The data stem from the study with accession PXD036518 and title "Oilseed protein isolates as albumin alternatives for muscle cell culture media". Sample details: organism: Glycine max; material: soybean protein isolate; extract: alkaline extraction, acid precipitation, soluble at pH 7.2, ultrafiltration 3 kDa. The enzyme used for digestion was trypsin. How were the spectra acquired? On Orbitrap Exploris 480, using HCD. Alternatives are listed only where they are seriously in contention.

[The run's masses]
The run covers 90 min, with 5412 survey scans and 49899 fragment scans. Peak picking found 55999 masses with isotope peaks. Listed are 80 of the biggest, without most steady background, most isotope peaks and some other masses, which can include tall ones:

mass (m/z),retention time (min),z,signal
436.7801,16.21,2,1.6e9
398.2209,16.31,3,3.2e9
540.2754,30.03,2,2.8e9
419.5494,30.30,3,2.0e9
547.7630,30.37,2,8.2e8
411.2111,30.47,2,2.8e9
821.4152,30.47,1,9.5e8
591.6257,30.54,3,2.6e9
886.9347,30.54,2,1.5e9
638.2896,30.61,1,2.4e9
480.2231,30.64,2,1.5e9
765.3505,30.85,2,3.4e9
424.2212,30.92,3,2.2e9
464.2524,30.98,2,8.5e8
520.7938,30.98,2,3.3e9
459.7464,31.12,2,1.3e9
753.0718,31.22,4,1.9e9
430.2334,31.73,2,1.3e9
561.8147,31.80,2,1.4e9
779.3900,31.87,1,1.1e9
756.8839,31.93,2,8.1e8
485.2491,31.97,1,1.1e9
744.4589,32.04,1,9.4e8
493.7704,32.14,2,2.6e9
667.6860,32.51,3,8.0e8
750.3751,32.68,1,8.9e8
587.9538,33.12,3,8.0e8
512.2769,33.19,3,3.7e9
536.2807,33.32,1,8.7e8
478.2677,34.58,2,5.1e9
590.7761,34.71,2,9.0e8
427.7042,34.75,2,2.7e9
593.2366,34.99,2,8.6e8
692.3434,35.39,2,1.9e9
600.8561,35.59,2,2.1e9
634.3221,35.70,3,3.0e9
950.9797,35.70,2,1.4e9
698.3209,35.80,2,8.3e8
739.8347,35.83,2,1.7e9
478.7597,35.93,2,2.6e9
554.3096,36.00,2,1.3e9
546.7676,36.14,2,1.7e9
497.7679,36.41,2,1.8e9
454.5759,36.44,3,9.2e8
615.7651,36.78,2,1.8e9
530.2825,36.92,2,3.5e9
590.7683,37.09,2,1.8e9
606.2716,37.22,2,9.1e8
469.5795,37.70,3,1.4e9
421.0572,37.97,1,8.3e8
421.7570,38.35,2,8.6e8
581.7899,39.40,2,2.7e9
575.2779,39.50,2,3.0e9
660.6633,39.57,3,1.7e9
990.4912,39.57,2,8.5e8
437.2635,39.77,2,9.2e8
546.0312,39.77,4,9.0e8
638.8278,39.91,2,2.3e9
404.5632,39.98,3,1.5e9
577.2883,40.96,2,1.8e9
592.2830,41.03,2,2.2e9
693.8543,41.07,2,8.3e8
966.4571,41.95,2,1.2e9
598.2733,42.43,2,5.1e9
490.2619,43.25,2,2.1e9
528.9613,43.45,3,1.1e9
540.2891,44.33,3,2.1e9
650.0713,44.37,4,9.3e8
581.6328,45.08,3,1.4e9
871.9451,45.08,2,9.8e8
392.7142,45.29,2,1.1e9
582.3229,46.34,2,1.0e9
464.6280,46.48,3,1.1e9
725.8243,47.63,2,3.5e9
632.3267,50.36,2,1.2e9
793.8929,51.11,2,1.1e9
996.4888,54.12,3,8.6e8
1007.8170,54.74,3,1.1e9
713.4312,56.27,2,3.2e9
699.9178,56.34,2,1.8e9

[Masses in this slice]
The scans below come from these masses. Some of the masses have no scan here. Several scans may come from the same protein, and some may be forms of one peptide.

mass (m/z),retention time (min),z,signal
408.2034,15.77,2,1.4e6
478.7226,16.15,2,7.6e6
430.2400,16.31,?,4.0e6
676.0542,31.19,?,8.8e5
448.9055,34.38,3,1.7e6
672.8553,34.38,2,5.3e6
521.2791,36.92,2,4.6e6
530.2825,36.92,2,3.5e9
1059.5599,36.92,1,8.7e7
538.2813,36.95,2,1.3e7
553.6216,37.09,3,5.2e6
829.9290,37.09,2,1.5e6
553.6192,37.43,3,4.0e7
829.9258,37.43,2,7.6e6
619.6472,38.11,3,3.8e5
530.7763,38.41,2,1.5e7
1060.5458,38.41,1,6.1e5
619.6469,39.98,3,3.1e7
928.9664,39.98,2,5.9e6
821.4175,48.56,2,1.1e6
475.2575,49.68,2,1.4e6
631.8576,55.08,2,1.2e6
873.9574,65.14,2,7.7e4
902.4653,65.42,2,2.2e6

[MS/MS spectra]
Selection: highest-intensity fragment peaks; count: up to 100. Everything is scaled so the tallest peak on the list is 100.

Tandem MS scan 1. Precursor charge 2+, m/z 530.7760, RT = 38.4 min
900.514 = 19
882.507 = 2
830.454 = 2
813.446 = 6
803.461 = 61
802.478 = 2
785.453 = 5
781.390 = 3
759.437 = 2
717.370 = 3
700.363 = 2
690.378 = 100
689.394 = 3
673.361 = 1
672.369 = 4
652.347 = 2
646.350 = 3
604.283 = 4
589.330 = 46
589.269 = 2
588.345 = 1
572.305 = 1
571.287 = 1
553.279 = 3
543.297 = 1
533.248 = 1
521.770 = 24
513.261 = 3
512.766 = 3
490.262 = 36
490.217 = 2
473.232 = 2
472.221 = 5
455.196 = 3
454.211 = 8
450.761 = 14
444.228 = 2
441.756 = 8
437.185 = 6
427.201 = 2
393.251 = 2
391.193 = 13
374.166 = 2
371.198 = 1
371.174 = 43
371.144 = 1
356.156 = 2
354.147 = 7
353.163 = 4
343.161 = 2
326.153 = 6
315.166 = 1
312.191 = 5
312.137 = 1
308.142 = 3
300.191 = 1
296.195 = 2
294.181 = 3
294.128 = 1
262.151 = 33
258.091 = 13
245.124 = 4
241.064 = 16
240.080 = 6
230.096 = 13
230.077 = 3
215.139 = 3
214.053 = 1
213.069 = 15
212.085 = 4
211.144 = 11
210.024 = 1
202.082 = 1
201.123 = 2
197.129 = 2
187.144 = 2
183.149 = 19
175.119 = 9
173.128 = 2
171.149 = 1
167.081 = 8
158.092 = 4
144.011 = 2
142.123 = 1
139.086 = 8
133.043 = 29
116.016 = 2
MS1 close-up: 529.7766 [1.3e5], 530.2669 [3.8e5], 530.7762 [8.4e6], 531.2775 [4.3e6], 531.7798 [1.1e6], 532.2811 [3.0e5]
Plausible peptides:
1. C[+57.0215]PLTVVQ[+0.9840]SR: 0.99
Source protein: Trypsin inhibitor A (KTI3, P01070) (or a close relative)
Ions assigned: y6 690.38, y7 803.46, y5 589.33, b3 371.17, y4 490.26, y2 262.15, a1 133.04, precursor-H2O 2+ 521.77, y8 900.51, int PL-CO 183.15, y8 2+ 450.76, y3 391.19, a2 230.10, b2 258.09, int PL 211.14, y1 175.12, b4-H2O 454.21, y8-H2O 2+ 441.76, b2-H2O 240.08, int PLT 312.19, y7-H2O 785.45, b4 472.22, y2-NH3 245.12, b3-H2O 353.16, y6-H2O 672.37, y1-NH3 158.09, b7-H2O 781.39, b5-H2O 553.28, int LT 215.14, int PLT-H2O 294.18, int TV 201.12, int TV-CO 173.13, y3-NH3 374.17, y4-NH3 473.23, int LT-CO 187.14, y8-H2O 882.51, int LT-H2O 197.13, a4 444.23, b6-H2O 652.35, b5 571.29, int TVV 300.19, a5 543.30, y5-NH3 572.31

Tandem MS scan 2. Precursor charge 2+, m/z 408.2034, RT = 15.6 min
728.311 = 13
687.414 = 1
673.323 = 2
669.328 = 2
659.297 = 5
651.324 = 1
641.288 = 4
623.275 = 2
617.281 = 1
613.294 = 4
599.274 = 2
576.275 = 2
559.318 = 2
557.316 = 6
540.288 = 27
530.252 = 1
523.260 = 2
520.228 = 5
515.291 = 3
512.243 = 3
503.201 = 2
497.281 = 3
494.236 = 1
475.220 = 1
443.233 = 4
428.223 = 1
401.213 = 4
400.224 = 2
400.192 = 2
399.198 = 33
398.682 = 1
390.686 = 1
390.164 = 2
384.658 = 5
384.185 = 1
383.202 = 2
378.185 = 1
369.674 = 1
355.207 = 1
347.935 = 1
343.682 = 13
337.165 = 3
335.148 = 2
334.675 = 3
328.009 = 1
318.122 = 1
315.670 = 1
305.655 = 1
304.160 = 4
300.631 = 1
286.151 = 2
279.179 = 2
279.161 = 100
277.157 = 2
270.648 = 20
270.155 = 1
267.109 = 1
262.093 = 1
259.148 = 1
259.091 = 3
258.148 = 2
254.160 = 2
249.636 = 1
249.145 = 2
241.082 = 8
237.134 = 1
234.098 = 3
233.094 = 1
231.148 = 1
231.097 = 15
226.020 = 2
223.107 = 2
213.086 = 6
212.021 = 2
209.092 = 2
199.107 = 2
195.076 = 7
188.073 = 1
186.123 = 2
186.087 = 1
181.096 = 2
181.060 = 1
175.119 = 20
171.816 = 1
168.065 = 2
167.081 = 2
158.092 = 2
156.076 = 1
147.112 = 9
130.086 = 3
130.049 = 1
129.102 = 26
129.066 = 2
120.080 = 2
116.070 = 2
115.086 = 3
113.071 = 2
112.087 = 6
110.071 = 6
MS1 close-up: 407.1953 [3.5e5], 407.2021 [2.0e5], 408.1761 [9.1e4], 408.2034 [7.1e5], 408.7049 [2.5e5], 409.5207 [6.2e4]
Plausible peptides:
1. AAPTGNER: 0.50
Source protein: Trypsin inhibitor A (KTI3, P01070) (or a close relative), if the peptide is right
Ions assigned: precursor-H2O 2+ 399.20, y1 175.12, Imm-R-NH3 112.09, a7 613.29, b7 641.29, y2 304.16, y6 2+ 337.17, a2 115.09, b6 512.24, y5 576.28, y2-H2O 286.15, y1-NH3 158.09, y3-H2O 400.19, b7-H2O 623.28, y6 673.32, y4 475.22, b6-H2O 494.24

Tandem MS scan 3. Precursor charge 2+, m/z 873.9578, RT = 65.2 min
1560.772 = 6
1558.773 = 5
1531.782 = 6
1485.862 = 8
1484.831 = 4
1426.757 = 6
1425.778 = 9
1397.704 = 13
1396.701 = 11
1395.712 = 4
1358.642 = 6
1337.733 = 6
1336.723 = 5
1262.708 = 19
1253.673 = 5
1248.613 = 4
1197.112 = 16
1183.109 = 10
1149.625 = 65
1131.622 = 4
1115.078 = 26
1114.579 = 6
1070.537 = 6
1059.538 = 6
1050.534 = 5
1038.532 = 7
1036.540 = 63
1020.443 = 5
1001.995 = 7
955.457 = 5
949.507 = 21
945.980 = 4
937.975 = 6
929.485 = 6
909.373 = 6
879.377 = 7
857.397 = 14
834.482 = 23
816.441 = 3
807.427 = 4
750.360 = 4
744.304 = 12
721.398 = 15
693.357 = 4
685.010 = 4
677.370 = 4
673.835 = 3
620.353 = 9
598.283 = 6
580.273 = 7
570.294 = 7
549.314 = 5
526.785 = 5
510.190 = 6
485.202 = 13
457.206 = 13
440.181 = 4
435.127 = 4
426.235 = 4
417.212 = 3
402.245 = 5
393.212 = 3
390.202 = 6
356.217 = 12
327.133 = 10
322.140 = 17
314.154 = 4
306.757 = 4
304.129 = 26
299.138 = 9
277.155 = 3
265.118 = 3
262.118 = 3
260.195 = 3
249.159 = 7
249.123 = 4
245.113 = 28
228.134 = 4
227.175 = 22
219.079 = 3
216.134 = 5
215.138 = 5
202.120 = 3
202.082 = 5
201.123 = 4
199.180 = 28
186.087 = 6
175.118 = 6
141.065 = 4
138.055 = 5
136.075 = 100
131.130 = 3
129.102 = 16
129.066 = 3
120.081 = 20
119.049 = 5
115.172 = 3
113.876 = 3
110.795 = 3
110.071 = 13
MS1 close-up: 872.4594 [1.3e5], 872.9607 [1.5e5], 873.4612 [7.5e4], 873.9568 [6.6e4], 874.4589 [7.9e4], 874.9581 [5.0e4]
Plausible peptides:
1. GTYYILSDITAFGGIR: 0.99
Source protein: Trypsin inhibitor A (KTI3, P01070) (or a close relative)
Ions assigned: Imm-Y 136.08, y11 1149.63, y10 1036.54, int IL-CO 199.18, b3-H2O 304.13, y8 834.48, int IL 227.18, y9 949.51, Imm-F 120.08, y12 1262.71, b3 322.14, y7 721.40, a4 457.21, b4 485.20, int YY 327.13, int YY-CO 299.14, y13 1425.78, y6 620.35, int YI-CO 249.16, a5 570.29, b5-H2O 580.27, b5 598.28, y1 175.12, y5 549.31, y4 402.25, int IT 215.14, b6-H2O 693.36, int LS 201.12, b2-H2O 141.07, y11-H2O 1131.62, int GGI 228.13, int YI 277.16, int TY 265.12, int FGG 262.12

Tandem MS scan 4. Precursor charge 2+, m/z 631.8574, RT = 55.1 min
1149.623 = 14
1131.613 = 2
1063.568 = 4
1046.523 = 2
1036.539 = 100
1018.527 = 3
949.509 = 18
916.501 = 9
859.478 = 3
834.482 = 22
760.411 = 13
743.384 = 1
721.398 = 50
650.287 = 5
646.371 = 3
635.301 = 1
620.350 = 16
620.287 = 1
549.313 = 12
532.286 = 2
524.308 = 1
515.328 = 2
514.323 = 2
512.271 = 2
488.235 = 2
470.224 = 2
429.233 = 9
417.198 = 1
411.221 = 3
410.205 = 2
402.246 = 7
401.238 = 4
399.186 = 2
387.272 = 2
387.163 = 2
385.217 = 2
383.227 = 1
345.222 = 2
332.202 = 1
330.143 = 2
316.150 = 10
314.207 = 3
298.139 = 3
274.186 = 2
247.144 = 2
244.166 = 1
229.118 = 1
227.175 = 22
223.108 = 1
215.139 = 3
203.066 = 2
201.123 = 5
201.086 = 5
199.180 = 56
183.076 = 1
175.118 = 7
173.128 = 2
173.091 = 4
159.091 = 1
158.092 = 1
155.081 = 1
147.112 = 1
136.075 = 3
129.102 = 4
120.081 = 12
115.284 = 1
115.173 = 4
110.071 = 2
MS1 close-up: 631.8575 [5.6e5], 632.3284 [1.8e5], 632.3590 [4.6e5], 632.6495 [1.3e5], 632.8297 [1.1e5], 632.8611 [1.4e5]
Against scan 3, the neutral mass is about 484.20 Da lighter. Shared peaks include scan 3's y4, y5, y6, y7, y8, y9, y10 and y11.
Plausible peptides:
1. ILSDITAFGGIR: 0.99
Source protein: Trypsin inhibitor A (KTI3, P01070) (or a close relative)
Ions assigned: y10 1036.54, a2 199.18, y7 721.40, b2 227.18, y8 834.48, y9 949.51, y6 620.35, y11 1149.62, Imm-F 120.08, y5 549.31, int LSD 316.15, b4 429.23, y1 175.12, y4 402.25, int LS 201.12, int TA 173.09, a4 401.24, b4-H2O 411.22, y10-H2O 1018.53, int LSD-H2O 298.14, b3 314.21, int IT 215.14, y11-H2O 1131.61, y5-NH3 532.29, y4-NH3 385.22, int SD 203.07, int LS-CO 173.13, y3 345.22, int SDIT 417.20, int TA-H2O 155.08, y1-NH3 158.09, int DI 229.12, b5-H2O 524.31

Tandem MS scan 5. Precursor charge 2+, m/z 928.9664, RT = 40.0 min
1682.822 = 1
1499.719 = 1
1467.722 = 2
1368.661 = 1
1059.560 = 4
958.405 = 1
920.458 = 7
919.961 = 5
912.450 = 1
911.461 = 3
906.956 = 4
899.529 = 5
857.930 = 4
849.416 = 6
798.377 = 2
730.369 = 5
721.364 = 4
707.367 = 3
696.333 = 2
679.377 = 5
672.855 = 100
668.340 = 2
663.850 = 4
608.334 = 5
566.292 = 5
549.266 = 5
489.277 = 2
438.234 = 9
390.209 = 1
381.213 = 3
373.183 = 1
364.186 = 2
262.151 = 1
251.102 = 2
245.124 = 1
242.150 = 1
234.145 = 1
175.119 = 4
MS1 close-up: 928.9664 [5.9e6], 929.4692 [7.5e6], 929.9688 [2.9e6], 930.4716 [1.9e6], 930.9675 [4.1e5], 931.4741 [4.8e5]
Plausible peptides:
1. AAPTGN[+0.9840]ERC[+57.0215]PLTVVQSR: 0.99
Source protein: Trypsin inhibitor A (KTI3, P01070) (or a close relative)
Ions assigned: y11 2+ 672.86, precursor-NH3 2+ 920.46, y15-NH3 2+ 849.42, precursor-H2O 2+ 919.96, y10 2+ 608.33, y12 2+ 730.37, y8 899.53, y15 2+ 857.93, y1 175.12, y12-H2O 2+ 721.36, y9 1059.56, y11-H2O 2+ 663.85, b14 1467.72, b8 798.38, y4 489.28, y3 390.21, b13 1368.66, b9 958.41, y3-NH3 373.18, b16 1682.82, y13-NH3 1499.72, y2-NH3 245.12, y2 262.15

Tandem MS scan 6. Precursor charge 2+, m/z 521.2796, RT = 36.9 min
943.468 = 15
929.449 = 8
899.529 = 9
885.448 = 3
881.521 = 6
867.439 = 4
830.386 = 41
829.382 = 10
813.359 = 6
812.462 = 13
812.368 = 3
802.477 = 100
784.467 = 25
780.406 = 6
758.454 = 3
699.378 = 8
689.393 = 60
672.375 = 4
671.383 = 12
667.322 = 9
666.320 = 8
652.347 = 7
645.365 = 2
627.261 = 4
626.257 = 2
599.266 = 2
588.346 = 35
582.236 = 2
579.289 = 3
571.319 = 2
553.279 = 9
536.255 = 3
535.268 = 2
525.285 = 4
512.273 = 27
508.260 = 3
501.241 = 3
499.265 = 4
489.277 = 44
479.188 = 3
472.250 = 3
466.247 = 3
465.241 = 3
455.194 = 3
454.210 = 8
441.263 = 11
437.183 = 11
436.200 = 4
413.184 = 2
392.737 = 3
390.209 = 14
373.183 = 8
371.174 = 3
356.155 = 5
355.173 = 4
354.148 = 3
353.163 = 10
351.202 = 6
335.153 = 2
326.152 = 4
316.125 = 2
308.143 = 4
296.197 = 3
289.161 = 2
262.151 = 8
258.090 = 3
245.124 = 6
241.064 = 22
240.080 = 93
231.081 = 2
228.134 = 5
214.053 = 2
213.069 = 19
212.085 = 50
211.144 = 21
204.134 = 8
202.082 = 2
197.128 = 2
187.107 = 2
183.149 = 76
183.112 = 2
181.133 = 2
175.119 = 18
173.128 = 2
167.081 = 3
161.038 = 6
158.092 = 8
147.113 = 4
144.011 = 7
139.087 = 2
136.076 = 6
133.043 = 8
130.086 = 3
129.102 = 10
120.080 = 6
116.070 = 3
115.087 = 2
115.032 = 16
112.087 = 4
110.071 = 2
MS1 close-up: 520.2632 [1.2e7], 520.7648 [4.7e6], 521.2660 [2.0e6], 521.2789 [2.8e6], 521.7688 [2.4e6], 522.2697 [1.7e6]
Plausible peptides: no confident match

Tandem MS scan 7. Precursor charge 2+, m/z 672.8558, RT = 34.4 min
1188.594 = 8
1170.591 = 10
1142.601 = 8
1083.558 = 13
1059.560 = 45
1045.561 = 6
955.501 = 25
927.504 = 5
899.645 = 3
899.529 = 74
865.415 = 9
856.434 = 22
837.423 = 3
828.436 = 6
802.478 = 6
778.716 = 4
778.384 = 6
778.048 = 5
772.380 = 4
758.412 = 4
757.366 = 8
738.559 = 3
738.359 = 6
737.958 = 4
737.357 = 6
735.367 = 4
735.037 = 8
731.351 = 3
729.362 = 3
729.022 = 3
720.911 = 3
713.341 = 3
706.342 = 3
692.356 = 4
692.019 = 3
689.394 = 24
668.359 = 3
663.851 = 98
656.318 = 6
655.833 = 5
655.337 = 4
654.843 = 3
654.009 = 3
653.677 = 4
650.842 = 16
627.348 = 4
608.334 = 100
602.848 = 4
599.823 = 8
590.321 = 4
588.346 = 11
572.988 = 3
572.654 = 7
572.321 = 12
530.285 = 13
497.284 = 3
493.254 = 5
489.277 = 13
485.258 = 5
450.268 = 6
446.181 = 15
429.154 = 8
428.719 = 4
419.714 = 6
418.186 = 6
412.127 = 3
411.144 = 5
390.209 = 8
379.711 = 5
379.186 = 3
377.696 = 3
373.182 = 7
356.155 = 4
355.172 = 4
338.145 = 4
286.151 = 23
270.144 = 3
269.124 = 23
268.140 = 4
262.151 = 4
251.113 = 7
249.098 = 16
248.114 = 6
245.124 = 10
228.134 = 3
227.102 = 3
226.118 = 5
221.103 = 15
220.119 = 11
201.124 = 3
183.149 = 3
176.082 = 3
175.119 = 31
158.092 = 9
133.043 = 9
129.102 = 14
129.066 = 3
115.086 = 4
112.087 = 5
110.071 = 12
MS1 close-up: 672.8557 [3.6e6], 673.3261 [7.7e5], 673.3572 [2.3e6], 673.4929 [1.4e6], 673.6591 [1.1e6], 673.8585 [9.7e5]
Against scan 5, the neutral mass is about 512.22 Da lighter. Recurring here: that scan's y1, y2, y3, y4, y8, y9 and y10 2+. Moved by the same mass: that scan's b8 to 286.15 (b2 here), b9 to 446.18 (b3 here), b13 to 856.43 (b7 here), b14 to 955.50 (b8 here), b16 to 1170.59 (b10 here).
Plausible peptides:
1. ERC[+57.0215]PLTVVQSR: 0.99
Source protein: Trypsin inhibitor A (KTI3, P01070) (or a close relative)
Ions assigned: y10 2+ 608.33, precursor-H2O 2+ 663.85, y8 899.53, y9 1059.56, y1 175.12, b8 955.50, y6 689.39, b2-NH3 269.12, b2 286.15, b7 856.43, b3 446.18, b9 1083.56, y9 2+ 530.29, y4 489.28, y5 588.35, b10 1170.59, y2-NH3 245.12, Imm-C(cam) 133.04, y1-NH3 158.09, y10-NH3 2+ 599.82, b6 757.37, y3 390.21, b3-NH3 429.15, a10 1142.60, y3-NH3 373.18, a3 418.19, y7 802.48, b5 656.32, y8 2+ 450.27, a7 828.44, b7-H2O 2+ 419.71, Imm-R-NH3 112.09, a8 927.50, y2 262.15, b7 2+ 428.72, b2-H2O 268.14, int VQ 228.13, b6 2+ 379.19, int TV 201.12

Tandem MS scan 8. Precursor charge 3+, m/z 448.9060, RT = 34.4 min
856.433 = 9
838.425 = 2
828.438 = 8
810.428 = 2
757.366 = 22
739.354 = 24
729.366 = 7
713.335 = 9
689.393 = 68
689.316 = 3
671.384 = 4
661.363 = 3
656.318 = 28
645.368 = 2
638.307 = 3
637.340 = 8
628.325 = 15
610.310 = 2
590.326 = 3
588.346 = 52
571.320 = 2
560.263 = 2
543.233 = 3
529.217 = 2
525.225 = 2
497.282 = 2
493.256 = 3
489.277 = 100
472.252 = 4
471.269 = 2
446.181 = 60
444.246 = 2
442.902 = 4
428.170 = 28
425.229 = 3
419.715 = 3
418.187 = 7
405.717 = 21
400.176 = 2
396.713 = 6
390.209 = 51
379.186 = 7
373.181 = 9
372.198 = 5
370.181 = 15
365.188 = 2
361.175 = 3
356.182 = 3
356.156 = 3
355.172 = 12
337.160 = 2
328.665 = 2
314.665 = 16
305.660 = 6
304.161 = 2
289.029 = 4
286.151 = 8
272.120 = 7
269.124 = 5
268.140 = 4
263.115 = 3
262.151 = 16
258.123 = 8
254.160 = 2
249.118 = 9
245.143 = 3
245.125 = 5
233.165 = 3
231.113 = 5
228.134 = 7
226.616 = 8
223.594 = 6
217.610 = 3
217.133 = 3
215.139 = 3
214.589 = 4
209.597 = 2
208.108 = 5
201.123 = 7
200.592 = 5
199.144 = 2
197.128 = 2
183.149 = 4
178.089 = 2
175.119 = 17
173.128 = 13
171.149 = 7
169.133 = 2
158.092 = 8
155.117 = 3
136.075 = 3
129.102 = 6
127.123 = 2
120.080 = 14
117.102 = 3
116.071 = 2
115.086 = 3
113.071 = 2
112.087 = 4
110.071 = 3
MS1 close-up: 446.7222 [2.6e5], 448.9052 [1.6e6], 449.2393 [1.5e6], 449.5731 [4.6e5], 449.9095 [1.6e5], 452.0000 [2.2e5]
The same neutral mass as scan 7, in a different charge state and at about the same time. The peaks in common include that scan's b6 2+, b7, y1, y2, y3, y4, y5 and y6.
Plausible peptides:
1. ERC[+57.0215]PLTVVQSR: 0.99
Source protein: Trypsin inhibitor A (KTI3, P01070) (or a close relative)
Ions assigned: y4 489.28, y6 689.39, b3 446.18, y5 588.35, y3 390.21, b5 656.32, b3-H2O 428.17, b6-H2O 739.35, b6 757.37, y1 175.12, y2 262.15, b6-H2O 2+ 370.18, a5 628.33, int TV-CO 173.13, b7 856.43, y3-NH3 373.18, y1-NH3 158.09, b2 286.15, a7 828.44, b6 2+ 379.19, int VQ 228.13, a3 418.19, b4 2+ 272.12, int VV-CO 171.15, int TV 201.12, a6 729.37, b3 2+ 223.59, y2-NH3 245.13, y3-H2O 372.20, b2-NH3 269.12, y4-NH3 472.25, y6-H2O 671.38, precursor-H2O 3+ 442.90, Imm-R-NH3 112.09, b2-H2O 268.14, b3-H2O 2+ 214.59, b4 543.23, b5-H2O 638.31, y4 2+ 245.14, int LT 215.14, b4-H2O 2+ 263.12, b7-H2O 2+ 419.72, b5 2+ 328.67, int VV 199.14, b7-H2O 838.43, y4-H2O 471.27, y5-NH3 571.32, int LT-H2O 197.13, b4-H2O 525.23

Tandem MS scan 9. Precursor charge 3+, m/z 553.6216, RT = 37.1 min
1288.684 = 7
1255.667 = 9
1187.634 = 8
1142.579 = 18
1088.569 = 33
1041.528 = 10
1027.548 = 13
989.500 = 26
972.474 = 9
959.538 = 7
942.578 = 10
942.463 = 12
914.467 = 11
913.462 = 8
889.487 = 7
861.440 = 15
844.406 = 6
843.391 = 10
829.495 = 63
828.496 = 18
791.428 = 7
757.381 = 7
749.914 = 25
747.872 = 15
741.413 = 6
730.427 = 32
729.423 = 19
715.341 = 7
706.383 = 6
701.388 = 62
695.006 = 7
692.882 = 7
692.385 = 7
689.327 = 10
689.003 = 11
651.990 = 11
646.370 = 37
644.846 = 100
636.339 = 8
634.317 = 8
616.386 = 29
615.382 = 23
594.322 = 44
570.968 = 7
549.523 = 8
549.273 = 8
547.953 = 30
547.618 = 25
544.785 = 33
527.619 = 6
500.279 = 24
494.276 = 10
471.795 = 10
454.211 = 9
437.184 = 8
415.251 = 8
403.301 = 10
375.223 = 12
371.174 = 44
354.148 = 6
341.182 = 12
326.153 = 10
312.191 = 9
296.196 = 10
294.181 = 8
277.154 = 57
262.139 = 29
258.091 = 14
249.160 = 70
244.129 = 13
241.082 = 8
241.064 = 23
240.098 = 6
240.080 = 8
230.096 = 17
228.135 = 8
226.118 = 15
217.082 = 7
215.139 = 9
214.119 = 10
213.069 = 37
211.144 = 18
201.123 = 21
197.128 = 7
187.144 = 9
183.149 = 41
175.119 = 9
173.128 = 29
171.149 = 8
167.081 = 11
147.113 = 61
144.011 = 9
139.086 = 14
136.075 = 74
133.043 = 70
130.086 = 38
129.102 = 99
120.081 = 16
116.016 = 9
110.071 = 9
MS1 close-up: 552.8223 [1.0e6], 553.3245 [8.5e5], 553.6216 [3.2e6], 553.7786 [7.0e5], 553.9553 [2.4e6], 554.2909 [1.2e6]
Relative to scan 1, the neutral mass is about 598.31 Da heavier. The peaks in common include that scan's b2 and b3. Shifted by that mass, divided by the ion's charge: scan 1's y3 to 989.50 (y8 here), y4 to 1088.57 (y9 here), y5 to 1187.63 (y10 here), y6 to 1288.68 (y11 here), y8 2+ to 749.91 (y13 2+ here).
Plausible peptides:
1. C[+57.0215]PLTVVQSRNELDK: 0.99
Source protein: Trypsin inhibitor A (KTI3, P01070) (or a close relative)
Ions assigned: y11 2+ 644.85, y1-H2O 129.10, a1 133.04, y12 2+ 701.39, y1 147.11, y10 2+ 594.32, b3 371.17, int PL-CO 183.15, y1-NH3 130.09, y9 1088.57, y9 2+ 544.79, precursor-H2O 3+ isotope 547.95, int TV-CO 173.13, y2 262.14, y8 989.50, y13 2+ 749.91, precursor-H2O 3+ 547.62, y13 3+ 500.28, int TV 201.12, int PL 211.14, a2 230.10, y7 861.44, b13-H2O 2+ 747.87, b2 258.09, y2-H2O 244.13, y3 375.22, y8-NH3 972.47, int LT 215.14, int LT-CO 187.14, int PLT 312.19, b4-H2O 454.21, y10 1187.63, int PLT-H2O 294.18, y11-NH3 2+ 636.34, b2-H2O 240.08, int VQ 228.14, y11 1288.68, y12-H2O 2+ isotope 692.88, int LT-H2O 197.13, y6-NH3 757.38, y12-H2O 2+ 692.39

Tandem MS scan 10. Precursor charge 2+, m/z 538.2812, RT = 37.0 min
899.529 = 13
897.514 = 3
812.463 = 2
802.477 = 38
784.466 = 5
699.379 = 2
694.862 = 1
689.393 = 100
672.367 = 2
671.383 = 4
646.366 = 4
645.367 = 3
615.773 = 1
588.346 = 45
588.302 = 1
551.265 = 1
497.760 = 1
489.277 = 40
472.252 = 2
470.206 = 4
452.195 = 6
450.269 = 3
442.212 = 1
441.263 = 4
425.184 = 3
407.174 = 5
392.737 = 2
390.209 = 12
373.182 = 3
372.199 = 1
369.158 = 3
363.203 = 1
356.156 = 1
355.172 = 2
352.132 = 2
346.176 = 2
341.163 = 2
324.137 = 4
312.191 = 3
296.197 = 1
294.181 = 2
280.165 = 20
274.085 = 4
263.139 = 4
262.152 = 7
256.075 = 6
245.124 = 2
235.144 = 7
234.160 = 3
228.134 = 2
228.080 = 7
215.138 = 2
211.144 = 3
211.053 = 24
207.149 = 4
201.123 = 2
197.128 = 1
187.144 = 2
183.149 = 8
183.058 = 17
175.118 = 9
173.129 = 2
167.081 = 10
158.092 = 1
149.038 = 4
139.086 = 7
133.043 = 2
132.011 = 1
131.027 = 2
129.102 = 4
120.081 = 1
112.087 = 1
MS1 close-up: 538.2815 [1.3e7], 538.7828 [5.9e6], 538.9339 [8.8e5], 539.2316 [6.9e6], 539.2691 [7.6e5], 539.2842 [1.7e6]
Compared with scan 8, this peptide measures about 269.15 Da lighter. The peaks in common include scan 8's y1, y2, y3, y4, y5 and y6. Shifted by that mass: that scan's b4 to 274.09 (b2 here).
Plausible peptides:
1. C[+57.0215]P[+15.9949]LTVVQSR: 0.90
Source protein: Trypsin inhibitor A (KTI3, P01070) (or a close relative)
Ions assigned: y6 689.39, y5 588.35, y4 489.28, y7 802.48, y3 390.21, y1 175.12, y2 262.15, b2-H2O 256.08, y7-H2O 784.47, b2 274.09, y6-H2O 671.38, b4-H2O 470.21, b3-H2O 369.16, y3-NH3 373.18, y8-H2O 897.51, int TV 201.12, int VQ 228.13, y6-NH3 672.37, int LT 215.14, a1 133.04, y2-NH3 245.12, int TV-CO 173.13, y4-NH3 472.25, int LT-CO 187.14, y7-H2O 2+ 392.74, y1-NH3 158.09, int LT-H2O 197.13, y3-H2O 372.20, Imm-R-NH3 112.09

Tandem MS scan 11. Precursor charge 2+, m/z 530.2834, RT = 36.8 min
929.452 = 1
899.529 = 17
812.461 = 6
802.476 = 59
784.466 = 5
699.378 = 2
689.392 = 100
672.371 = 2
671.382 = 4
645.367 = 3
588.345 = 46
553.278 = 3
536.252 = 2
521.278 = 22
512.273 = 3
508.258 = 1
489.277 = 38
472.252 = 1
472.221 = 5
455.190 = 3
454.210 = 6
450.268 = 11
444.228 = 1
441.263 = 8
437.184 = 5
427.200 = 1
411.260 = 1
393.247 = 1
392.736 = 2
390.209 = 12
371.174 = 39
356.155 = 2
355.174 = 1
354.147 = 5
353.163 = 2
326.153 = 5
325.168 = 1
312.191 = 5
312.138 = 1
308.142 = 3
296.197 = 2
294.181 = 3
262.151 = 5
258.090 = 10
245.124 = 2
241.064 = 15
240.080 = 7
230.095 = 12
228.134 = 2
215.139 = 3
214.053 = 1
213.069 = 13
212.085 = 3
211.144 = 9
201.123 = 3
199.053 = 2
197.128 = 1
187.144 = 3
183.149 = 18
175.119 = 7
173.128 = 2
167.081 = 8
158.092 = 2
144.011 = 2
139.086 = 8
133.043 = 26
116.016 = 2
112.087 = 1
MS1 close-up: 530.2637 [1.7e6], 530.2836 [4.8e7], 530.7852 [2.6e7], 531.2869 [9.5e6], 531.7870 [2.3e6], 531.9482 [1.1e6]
Relative to scan 1, the neutral mass is about 0.99 Da lighter. The peaks in common include scan 1's b2, b3, b4, y1 and y2. Moved by the same mass: that scan's y3 to 390.21, y4 to 489.28, y5 to 588.35, y6 to 689.39, y7 to 802.48.
Plausible peptides:
1. C[+57.0215]PLTVVQSR: 0.99
Source protein: Trypsin inhibitor A (KTI3, P01070) (or a close relative)
Ions assigned: y6 689.39, y7 802.48, y5 588.35, b3 371.17, y4 489.28, a1 133.04, precursor-H2O 2+ 521.28, int PL-CO 183.15, y8 899.53, a2 230.10, y3 390.21, y8 2+ 450.27, b2 258.09, int PL 211.14, y8-H2O 2+ 441.26, b2-H2O 240.08, y1 175.12, b4-H2O 454.21, y2 262.15, b4 472.22, int PLT 312.19, y7-H2O 784.47, y6-H2O 671.38, b5-H2O 553.28, int LT 215.14, int PLT-H2O 294.18, int LT-CO 187.14, int TV 201.12, b3-H2O 353.16, y2-NH3 245.12, int VQ 228.13, int TV-CO 173.13, y1-NH3 158.09, y6-NH3 672.37, y7-H2O 2+ 392.74, int LT-H2O 197.13, int PLTV 411.26, a4 444.23, y4-NH3 472.25, Imm-R-NH3 112.09

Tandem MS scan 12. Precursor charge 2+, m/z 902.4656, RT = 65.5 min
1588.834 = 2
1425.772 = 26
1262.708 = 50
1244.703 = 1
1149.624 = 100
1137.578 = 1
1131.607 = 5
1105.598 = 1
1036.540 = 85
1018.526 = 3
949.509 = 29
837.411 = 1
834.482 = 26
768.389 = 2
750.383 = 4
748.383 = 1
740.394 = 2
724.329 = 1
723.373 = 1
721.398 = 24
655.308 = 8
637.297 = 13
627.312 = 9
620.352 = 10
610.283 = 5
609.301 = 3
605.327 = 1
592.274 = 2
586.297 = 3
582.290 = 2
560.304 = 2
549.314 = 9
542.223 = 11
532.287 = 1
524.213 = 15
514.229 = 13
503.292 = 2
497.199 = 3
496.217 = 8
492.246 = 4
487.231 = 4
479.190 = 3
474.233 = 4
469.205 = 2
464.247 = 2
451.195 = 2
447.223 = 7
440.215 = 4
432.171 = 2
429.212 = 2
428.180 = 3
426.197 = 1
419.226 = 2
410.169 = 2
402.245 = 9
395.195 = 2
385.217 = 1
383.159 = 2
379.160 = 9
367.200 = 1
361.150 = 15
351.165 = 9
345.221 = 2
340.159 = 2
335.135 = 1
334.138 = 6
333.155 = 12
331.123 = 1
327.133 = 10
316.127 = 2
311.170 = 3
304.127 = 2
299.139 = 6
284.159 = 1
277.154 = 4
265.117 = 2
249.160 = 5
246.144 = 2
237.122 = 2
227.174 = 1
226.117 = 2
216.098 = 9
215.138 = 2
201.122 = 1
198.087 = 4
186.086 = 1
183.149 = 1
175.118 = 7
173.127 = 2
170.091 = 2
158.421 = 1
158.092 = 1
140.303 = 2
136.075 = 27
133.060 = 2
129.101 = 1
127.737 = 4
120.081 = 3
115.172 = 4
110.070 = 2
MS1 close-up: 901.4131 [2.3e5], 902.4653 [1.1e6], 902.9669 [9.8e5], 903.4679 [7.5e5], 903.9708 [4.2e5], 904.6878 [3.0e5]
Compared with scan 3, the neutral mass is about 57.02 Da heavier. Shared peaks include scan 3's y6, y7, y8, y9, y10, y11, y12 and y13. Moved by the same mass: that scan's b3 to 379.16 (b4 here), b4 to 542.22 (b5 here), b5 to 655.31 (b6 here).
Plausible peptides:
1. GGTYYILSDITAFGGIR: 0.99
Source protein: Trypsin inhibitor A (KTI3, P01070) (or a close relative)
Ions assigned: y11 1149.62, y10 1036.54, y12 1262.71, y9 949.51, Imm-Y 136.08, y8 834.48, y13 1425.77, y7 721.40, b5-H2O 524.21, b4-H2O 361.15, b6-H2O 637.30, a5 514.23, int AFGG 333.16, b5 542.22, y6 620.35, int YY 327.13, a6 627.31, b4 379.16, b3 216.10, a4 351.17, y4 402.25, y5 549.31, b6 655.31, y1 175.12, int YY-CO 299.14, int YI-CO 249.16, y11-H2O 1131.61, int YYI 440.22, b7-H2O 750.38, int YI 277.15, b3-H2O 198.09, Imm-F 120.08, int TYY 428.18, y10-H2O 1018.53, int TY-CO 237.12, b7 768.39, y3 345.22, y14 1588.83, int LS-CO 173.13, int TY 265.12, a7 740.39, int IT 215.14, int TYY-H2O 410.17, y4-NH3 385.22, int LS 201.12, y12-H2O 1244.70, y1-NH3 158.09, b8-H2O 837.41, int IL 227.17, y5-NH3 532.29

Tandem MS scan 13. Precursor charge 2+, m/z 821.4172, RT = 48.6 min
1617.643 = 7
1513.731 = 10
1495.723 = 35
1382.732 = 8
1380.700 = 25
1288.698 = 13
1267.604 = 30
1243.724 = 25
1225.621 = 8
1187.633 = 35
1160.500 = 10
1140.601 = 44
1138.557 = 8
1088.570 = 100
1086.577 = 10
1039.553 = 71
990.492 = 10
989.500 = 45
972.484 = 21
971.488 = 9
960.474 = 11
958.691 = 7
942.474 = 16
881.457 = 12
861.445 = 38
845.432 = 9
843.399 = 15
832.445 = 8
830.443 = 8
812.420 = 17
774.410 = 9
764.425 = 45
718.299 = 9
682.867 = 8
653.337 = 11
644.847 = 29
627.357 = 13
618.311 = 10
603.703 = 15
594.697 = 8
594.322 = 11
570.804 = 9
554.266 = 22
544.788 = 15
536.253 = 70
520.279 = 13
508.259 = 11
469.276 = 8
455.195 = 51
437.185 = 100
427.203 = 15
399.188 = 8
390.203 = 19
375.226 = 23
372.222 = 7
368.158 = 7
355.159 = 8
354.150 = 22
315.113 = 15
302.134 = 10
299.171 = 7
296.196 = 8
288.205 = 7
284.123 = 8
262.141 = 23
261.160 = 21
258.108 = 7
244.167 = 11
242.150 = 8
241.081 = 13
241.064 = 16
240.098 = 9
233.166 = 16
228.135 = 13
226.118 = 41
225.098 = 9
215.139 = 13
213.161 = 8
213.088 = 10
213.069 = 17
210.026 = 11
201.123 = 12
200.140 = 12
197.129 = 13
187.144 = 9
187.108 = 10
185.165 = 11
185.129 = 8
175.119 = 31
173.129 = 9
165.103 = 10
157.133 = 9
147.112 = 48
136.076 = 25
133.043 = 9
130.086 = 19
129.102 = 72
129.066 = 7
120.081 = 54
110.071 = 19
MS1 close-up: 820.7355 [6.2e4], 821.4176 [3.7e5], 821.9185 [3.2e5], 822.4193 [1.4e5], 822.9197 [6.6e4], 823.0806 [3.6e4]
Against scan 9, the neutral mass is about 17.02 Da lighter. Recurring here: that scan's y7, y8, y9, y9 2+, y10, y10 2+, y11 and y11 2+. Shifted by that mass: scan 9's b2 to 241.06, b3 to 354.15.
Plausible peptides:
1. C[+39.9949]PLTVVQSRNELDK: 0.75
Source protein: Trypsin inhibitor A (KTI3, P01070) (or a close relative), if the peptide is right
Ions assigned: y9 1088.57, b4-H2O 437.19, y1-H2O 129.10, b5-H2O 536.25, b4 455.20, y1 147.11, y8 989.50, y7 861.45, y10 1187.63, b13 1495.72, b11 1267.60, y11 2+ 644.85, b12 1380.70, y2 262.14, y3 375.23, b3 354.15, b5 554.27, y8-NH3 972.48, y1-NH3 130.09, precursor-H2O 2+ 812.42, a2 213.07, b2 241.06, y9 2+ 544.79, a4 427.20, int LT-H2O 197.13, y11 1288.70, int LT 215.14, int VQ 228.14, int TV 201.12, int VQ-CO 200.14, y10 2+ 594.32, b6 653.34, y5 618.31, int TV-CO 173.13, int LT-CO 187.14, y8-H2O 971.49, y6 774.41, b10 1138.56

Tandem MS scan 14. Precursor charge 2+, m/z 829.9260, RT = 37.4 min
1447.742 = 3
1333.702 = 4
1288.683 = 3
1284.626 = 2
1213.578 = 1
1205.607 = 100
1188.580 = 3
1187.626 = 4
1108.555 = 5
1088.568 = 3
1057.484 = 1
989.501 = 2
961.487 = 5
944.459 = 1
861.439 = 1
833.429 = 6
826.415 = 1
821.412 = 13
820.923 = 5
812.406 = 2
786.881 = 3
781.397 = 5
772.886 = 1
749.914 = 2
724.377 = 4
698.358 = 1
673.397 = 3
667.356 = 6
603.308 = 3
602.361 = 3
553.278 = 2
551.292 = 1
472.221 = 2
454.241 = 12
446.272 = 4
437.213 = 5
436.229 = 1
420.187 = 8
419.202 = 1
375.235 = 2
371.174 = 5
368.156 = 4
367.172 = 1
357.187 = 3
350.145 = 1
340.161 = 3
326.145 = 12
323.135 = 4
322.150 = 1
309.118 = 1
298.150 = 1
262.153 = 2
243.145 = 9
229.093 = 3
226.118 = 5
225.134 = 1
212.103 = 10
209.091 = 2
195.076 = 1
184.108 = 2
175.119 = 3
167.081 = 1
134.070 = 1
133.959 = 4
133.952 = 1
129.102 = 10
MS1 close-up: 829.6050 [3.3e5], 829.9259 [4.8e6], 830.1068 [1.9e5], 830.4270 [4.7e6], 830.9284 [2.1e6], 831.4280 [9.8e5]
The same neutral mass as scan 9, at another charge and at about the same time. The peaks in common include that scan's b3, y7, y8, y9, y10, y11 and y13 2+.
Plausible peptides:
1. C[+57.0215]PLTVVQSRNELDK: 0.90
Source protein: Trypsin inhibitor A (KTI3, P01070) (or a close relative)
Ions assigned: precursor-NH3 2+ 821.41, y1-H2O 129.10, b7-NH3 781.40, b3 371.17, precursor-H2O 2+ 820.92, y10 1187.63, y11 1288.68, y9 1088.57, y13 2+ 749.91, y8 989.50, b5-H2O 553.28, b11 1284.63, b4 472.22, y7 861.44

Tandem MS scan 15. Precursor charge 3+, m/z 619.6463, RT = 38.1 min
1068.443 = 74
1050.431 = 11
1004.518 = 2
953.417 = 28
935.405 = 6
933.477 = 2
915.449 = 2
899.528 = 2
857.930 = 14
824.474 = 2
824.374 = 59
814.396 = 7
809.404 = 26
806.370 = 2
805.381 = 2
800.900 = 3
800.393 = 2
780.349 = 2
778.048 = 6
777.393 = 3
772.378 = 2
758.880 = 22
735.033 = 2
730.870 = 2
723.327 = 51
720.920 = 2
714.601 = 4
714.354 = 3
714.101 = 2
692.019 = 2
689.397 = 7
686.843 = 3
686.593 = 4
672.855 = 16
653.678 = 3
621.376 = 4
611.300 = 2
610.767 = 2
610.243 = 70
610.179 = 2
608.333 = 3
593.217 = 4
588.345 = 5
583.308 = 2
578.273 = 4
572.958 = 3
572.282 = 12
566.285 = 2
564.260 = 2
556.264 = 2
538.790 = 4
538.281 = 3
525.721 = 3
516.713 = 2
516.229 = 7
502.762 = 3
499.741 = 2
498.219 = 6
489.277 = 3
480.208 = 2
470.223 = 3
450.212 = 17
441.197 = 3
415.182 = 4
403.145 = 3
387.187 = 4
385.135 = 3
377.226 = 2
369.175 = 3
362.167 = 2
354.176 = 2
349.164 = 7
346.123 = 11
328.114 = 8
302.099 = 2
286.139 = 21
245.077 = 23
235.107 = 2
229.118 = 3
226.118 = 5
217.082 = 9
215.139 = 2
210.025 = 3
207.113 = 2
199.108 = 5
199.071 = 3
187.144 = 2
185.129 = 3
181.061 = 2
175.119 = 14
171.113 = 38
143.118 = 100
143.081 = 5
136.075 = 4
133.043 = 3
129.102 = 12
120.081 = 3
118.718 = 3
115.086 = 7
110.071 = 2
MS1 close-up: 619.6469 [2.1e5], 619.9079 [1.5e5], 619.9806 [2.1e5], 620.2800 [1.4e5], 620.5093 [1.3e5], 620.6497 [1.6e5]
The same neutral mass as scan 5, at another charge, but 2 min earlier. Shared peaks include that scan's y1, y4, y8, y10 2+, y11 2+ and y15 2+.
Plausible peptides:
1. AAPTGN[+0.9840]ERC[+57.0215]PLTVVQSR: 0.90
Source protein: Trypsin inhibitor A (KTI3, P01070) (or a close relative)
Ions assigned: y14 2+ 809.40, y13 2+ 758.88, y11 2+ 672.86, y15 2+ 857.93, y1 175.12, a2 115.09, y6 689.40, b2 143.08, y5 588.35, Imm-C(cam) 133.04, y14-H2O 2+ isotope 800.90, y4 489.28, y10 2+ 608.33, y14-H2O 2+ 800.39, y8 899.53

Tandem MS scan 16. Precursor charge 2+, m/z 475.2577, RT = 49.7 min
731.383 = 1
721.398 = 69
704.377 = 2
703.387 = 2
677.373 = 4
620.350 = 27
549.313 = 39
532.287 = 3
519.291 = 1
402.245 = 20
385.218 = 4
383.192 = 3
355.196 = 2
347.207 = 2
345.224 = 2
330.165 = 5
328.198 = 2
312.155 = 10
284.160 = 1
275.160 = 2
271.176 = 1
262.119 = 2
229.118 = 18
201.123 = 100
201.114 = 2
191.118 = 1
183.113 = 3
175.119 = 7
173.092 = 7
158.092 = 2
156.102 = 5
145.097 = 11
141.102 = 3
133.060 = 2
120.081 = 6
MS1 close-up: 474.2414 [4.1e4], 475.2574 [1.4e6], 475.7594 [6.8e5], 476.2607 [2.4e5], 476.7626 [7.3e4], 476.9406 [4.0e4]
Compared with scan 4, the neutral mass is about 313.20 Da lighter. The peaks in common include scan 4's y1, y3, y4, y5, y6 and y7.
Plausible peptides:
1. DITAFGGIR: 0.99
Source protein: Trypsin inhibitor A (KTI3, P01070) (or a close relative)
Ions assigned: a2 201.12, y7 721.40, y5 549.31, y6 620.35, y4 402.25, b2 229.12, int TA-CO 145.10, b3-H2O 312.16, int TA 173.09, y1 175.12, Imm-F 120.08, b3 330.17, y4-NH3 385.22, b4-H2O 383.19, y5-NH3 532.29, y3 345.22, y7-H2O 703.39, y1-NH3 158.09, y5 2+ 275.16, y3-NH3 328.20, int FGG 262.12, y7-NH3 704.38, y2-NH3 271.18

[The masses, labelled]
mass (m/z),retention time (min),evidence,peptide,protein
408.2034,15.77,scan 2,AAPTGNER (only a guess),"KTI3 (or a close relative), if the peptide is right"
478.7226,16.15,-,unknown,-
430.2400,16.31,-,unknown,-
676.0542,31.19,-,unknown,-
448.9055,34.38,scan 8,ERC[+57.0215]PLTVVQSR,KTI3 (or a close relative)
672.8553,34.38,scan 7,ERC[+57.0215]PLTVVQSR,KTI3 (or a close relative)
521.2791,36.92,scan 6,unknown,-
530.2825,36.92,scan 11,C[+57.0215]PLTVVQSR,KTI3 (or a close relative)
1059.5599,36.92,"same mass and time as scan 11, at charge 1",C[+57.0215]PLTVVQSR,KTI3 (or a close relative)
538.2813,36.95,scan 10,C[+57.0215]P[+15.9949]LTVVQSR,KTI3 (or a close relative)
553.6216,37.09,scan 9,C[+57.0215]PLTVVQSRNELDK,KTI3 (or a close relative)
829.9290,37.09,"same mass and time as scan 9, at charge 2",C[+57.0215]PLTVVQSRNELDK,KTI3 (or a close relative)
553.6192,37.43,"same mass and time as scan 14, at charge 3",C[+57.0215]PLTVVQSRNELDK,KTI3 (or a close relative)
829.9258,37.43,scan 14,C[+57.0215]PLTVVQSRNELDK,KTI3 (or a close relative)
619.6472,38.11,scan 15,AAPTGN[+0.9840]ERC[+57.0215]PLTVVQSR,KTI3 (or a close relative)
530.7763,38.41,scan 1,C[+57.0215]PLTVVQ[+0.9840]SR,KTI3 (or a close relative)
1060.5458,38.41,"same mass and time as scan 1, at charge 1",C[+57.0215]PLTVVQ[+0.9840]SR,KTI3 (or a close relative)
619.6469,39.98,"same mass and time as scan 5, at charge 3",AAPTGN[+0.9840]ERC[+57.0215]PLTVVQSR,KTI3 (or a close relative)
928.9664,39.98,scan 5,AAPTGN[+0.9840]ERC[+57.0215]PLTVVQSR,KTI3 (or a close relative)
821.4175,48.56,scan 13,C[+39.9949]PLTVVQSRNELDK (uncertain),"KTI3 (or a close relative), if the peptide is right"
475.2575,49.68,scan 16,DITAFGGIR,KTI3 (or a close relative)
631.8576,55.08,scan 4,ILSDITAFGGIR,KTI3 (or a close relative)
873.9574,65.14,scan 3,GTYYILSDITAFGGIR,KTI3 (or a close relative)
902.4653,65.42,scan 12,GGTYYILSDITAFGGIR,KTI3 (or a close relative)

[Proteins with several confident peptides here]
- Scans 1, 3, 4, 5, 7, 8, 9, 10, 11, 12, 14, 15 and 16: 8 peptides of Trypsin inhibitor A (KTI3, P01070). These scans cover residues 38-76 of its 216 residues. Each could also come from a close relative. Scans 2 and 13 may belong here too.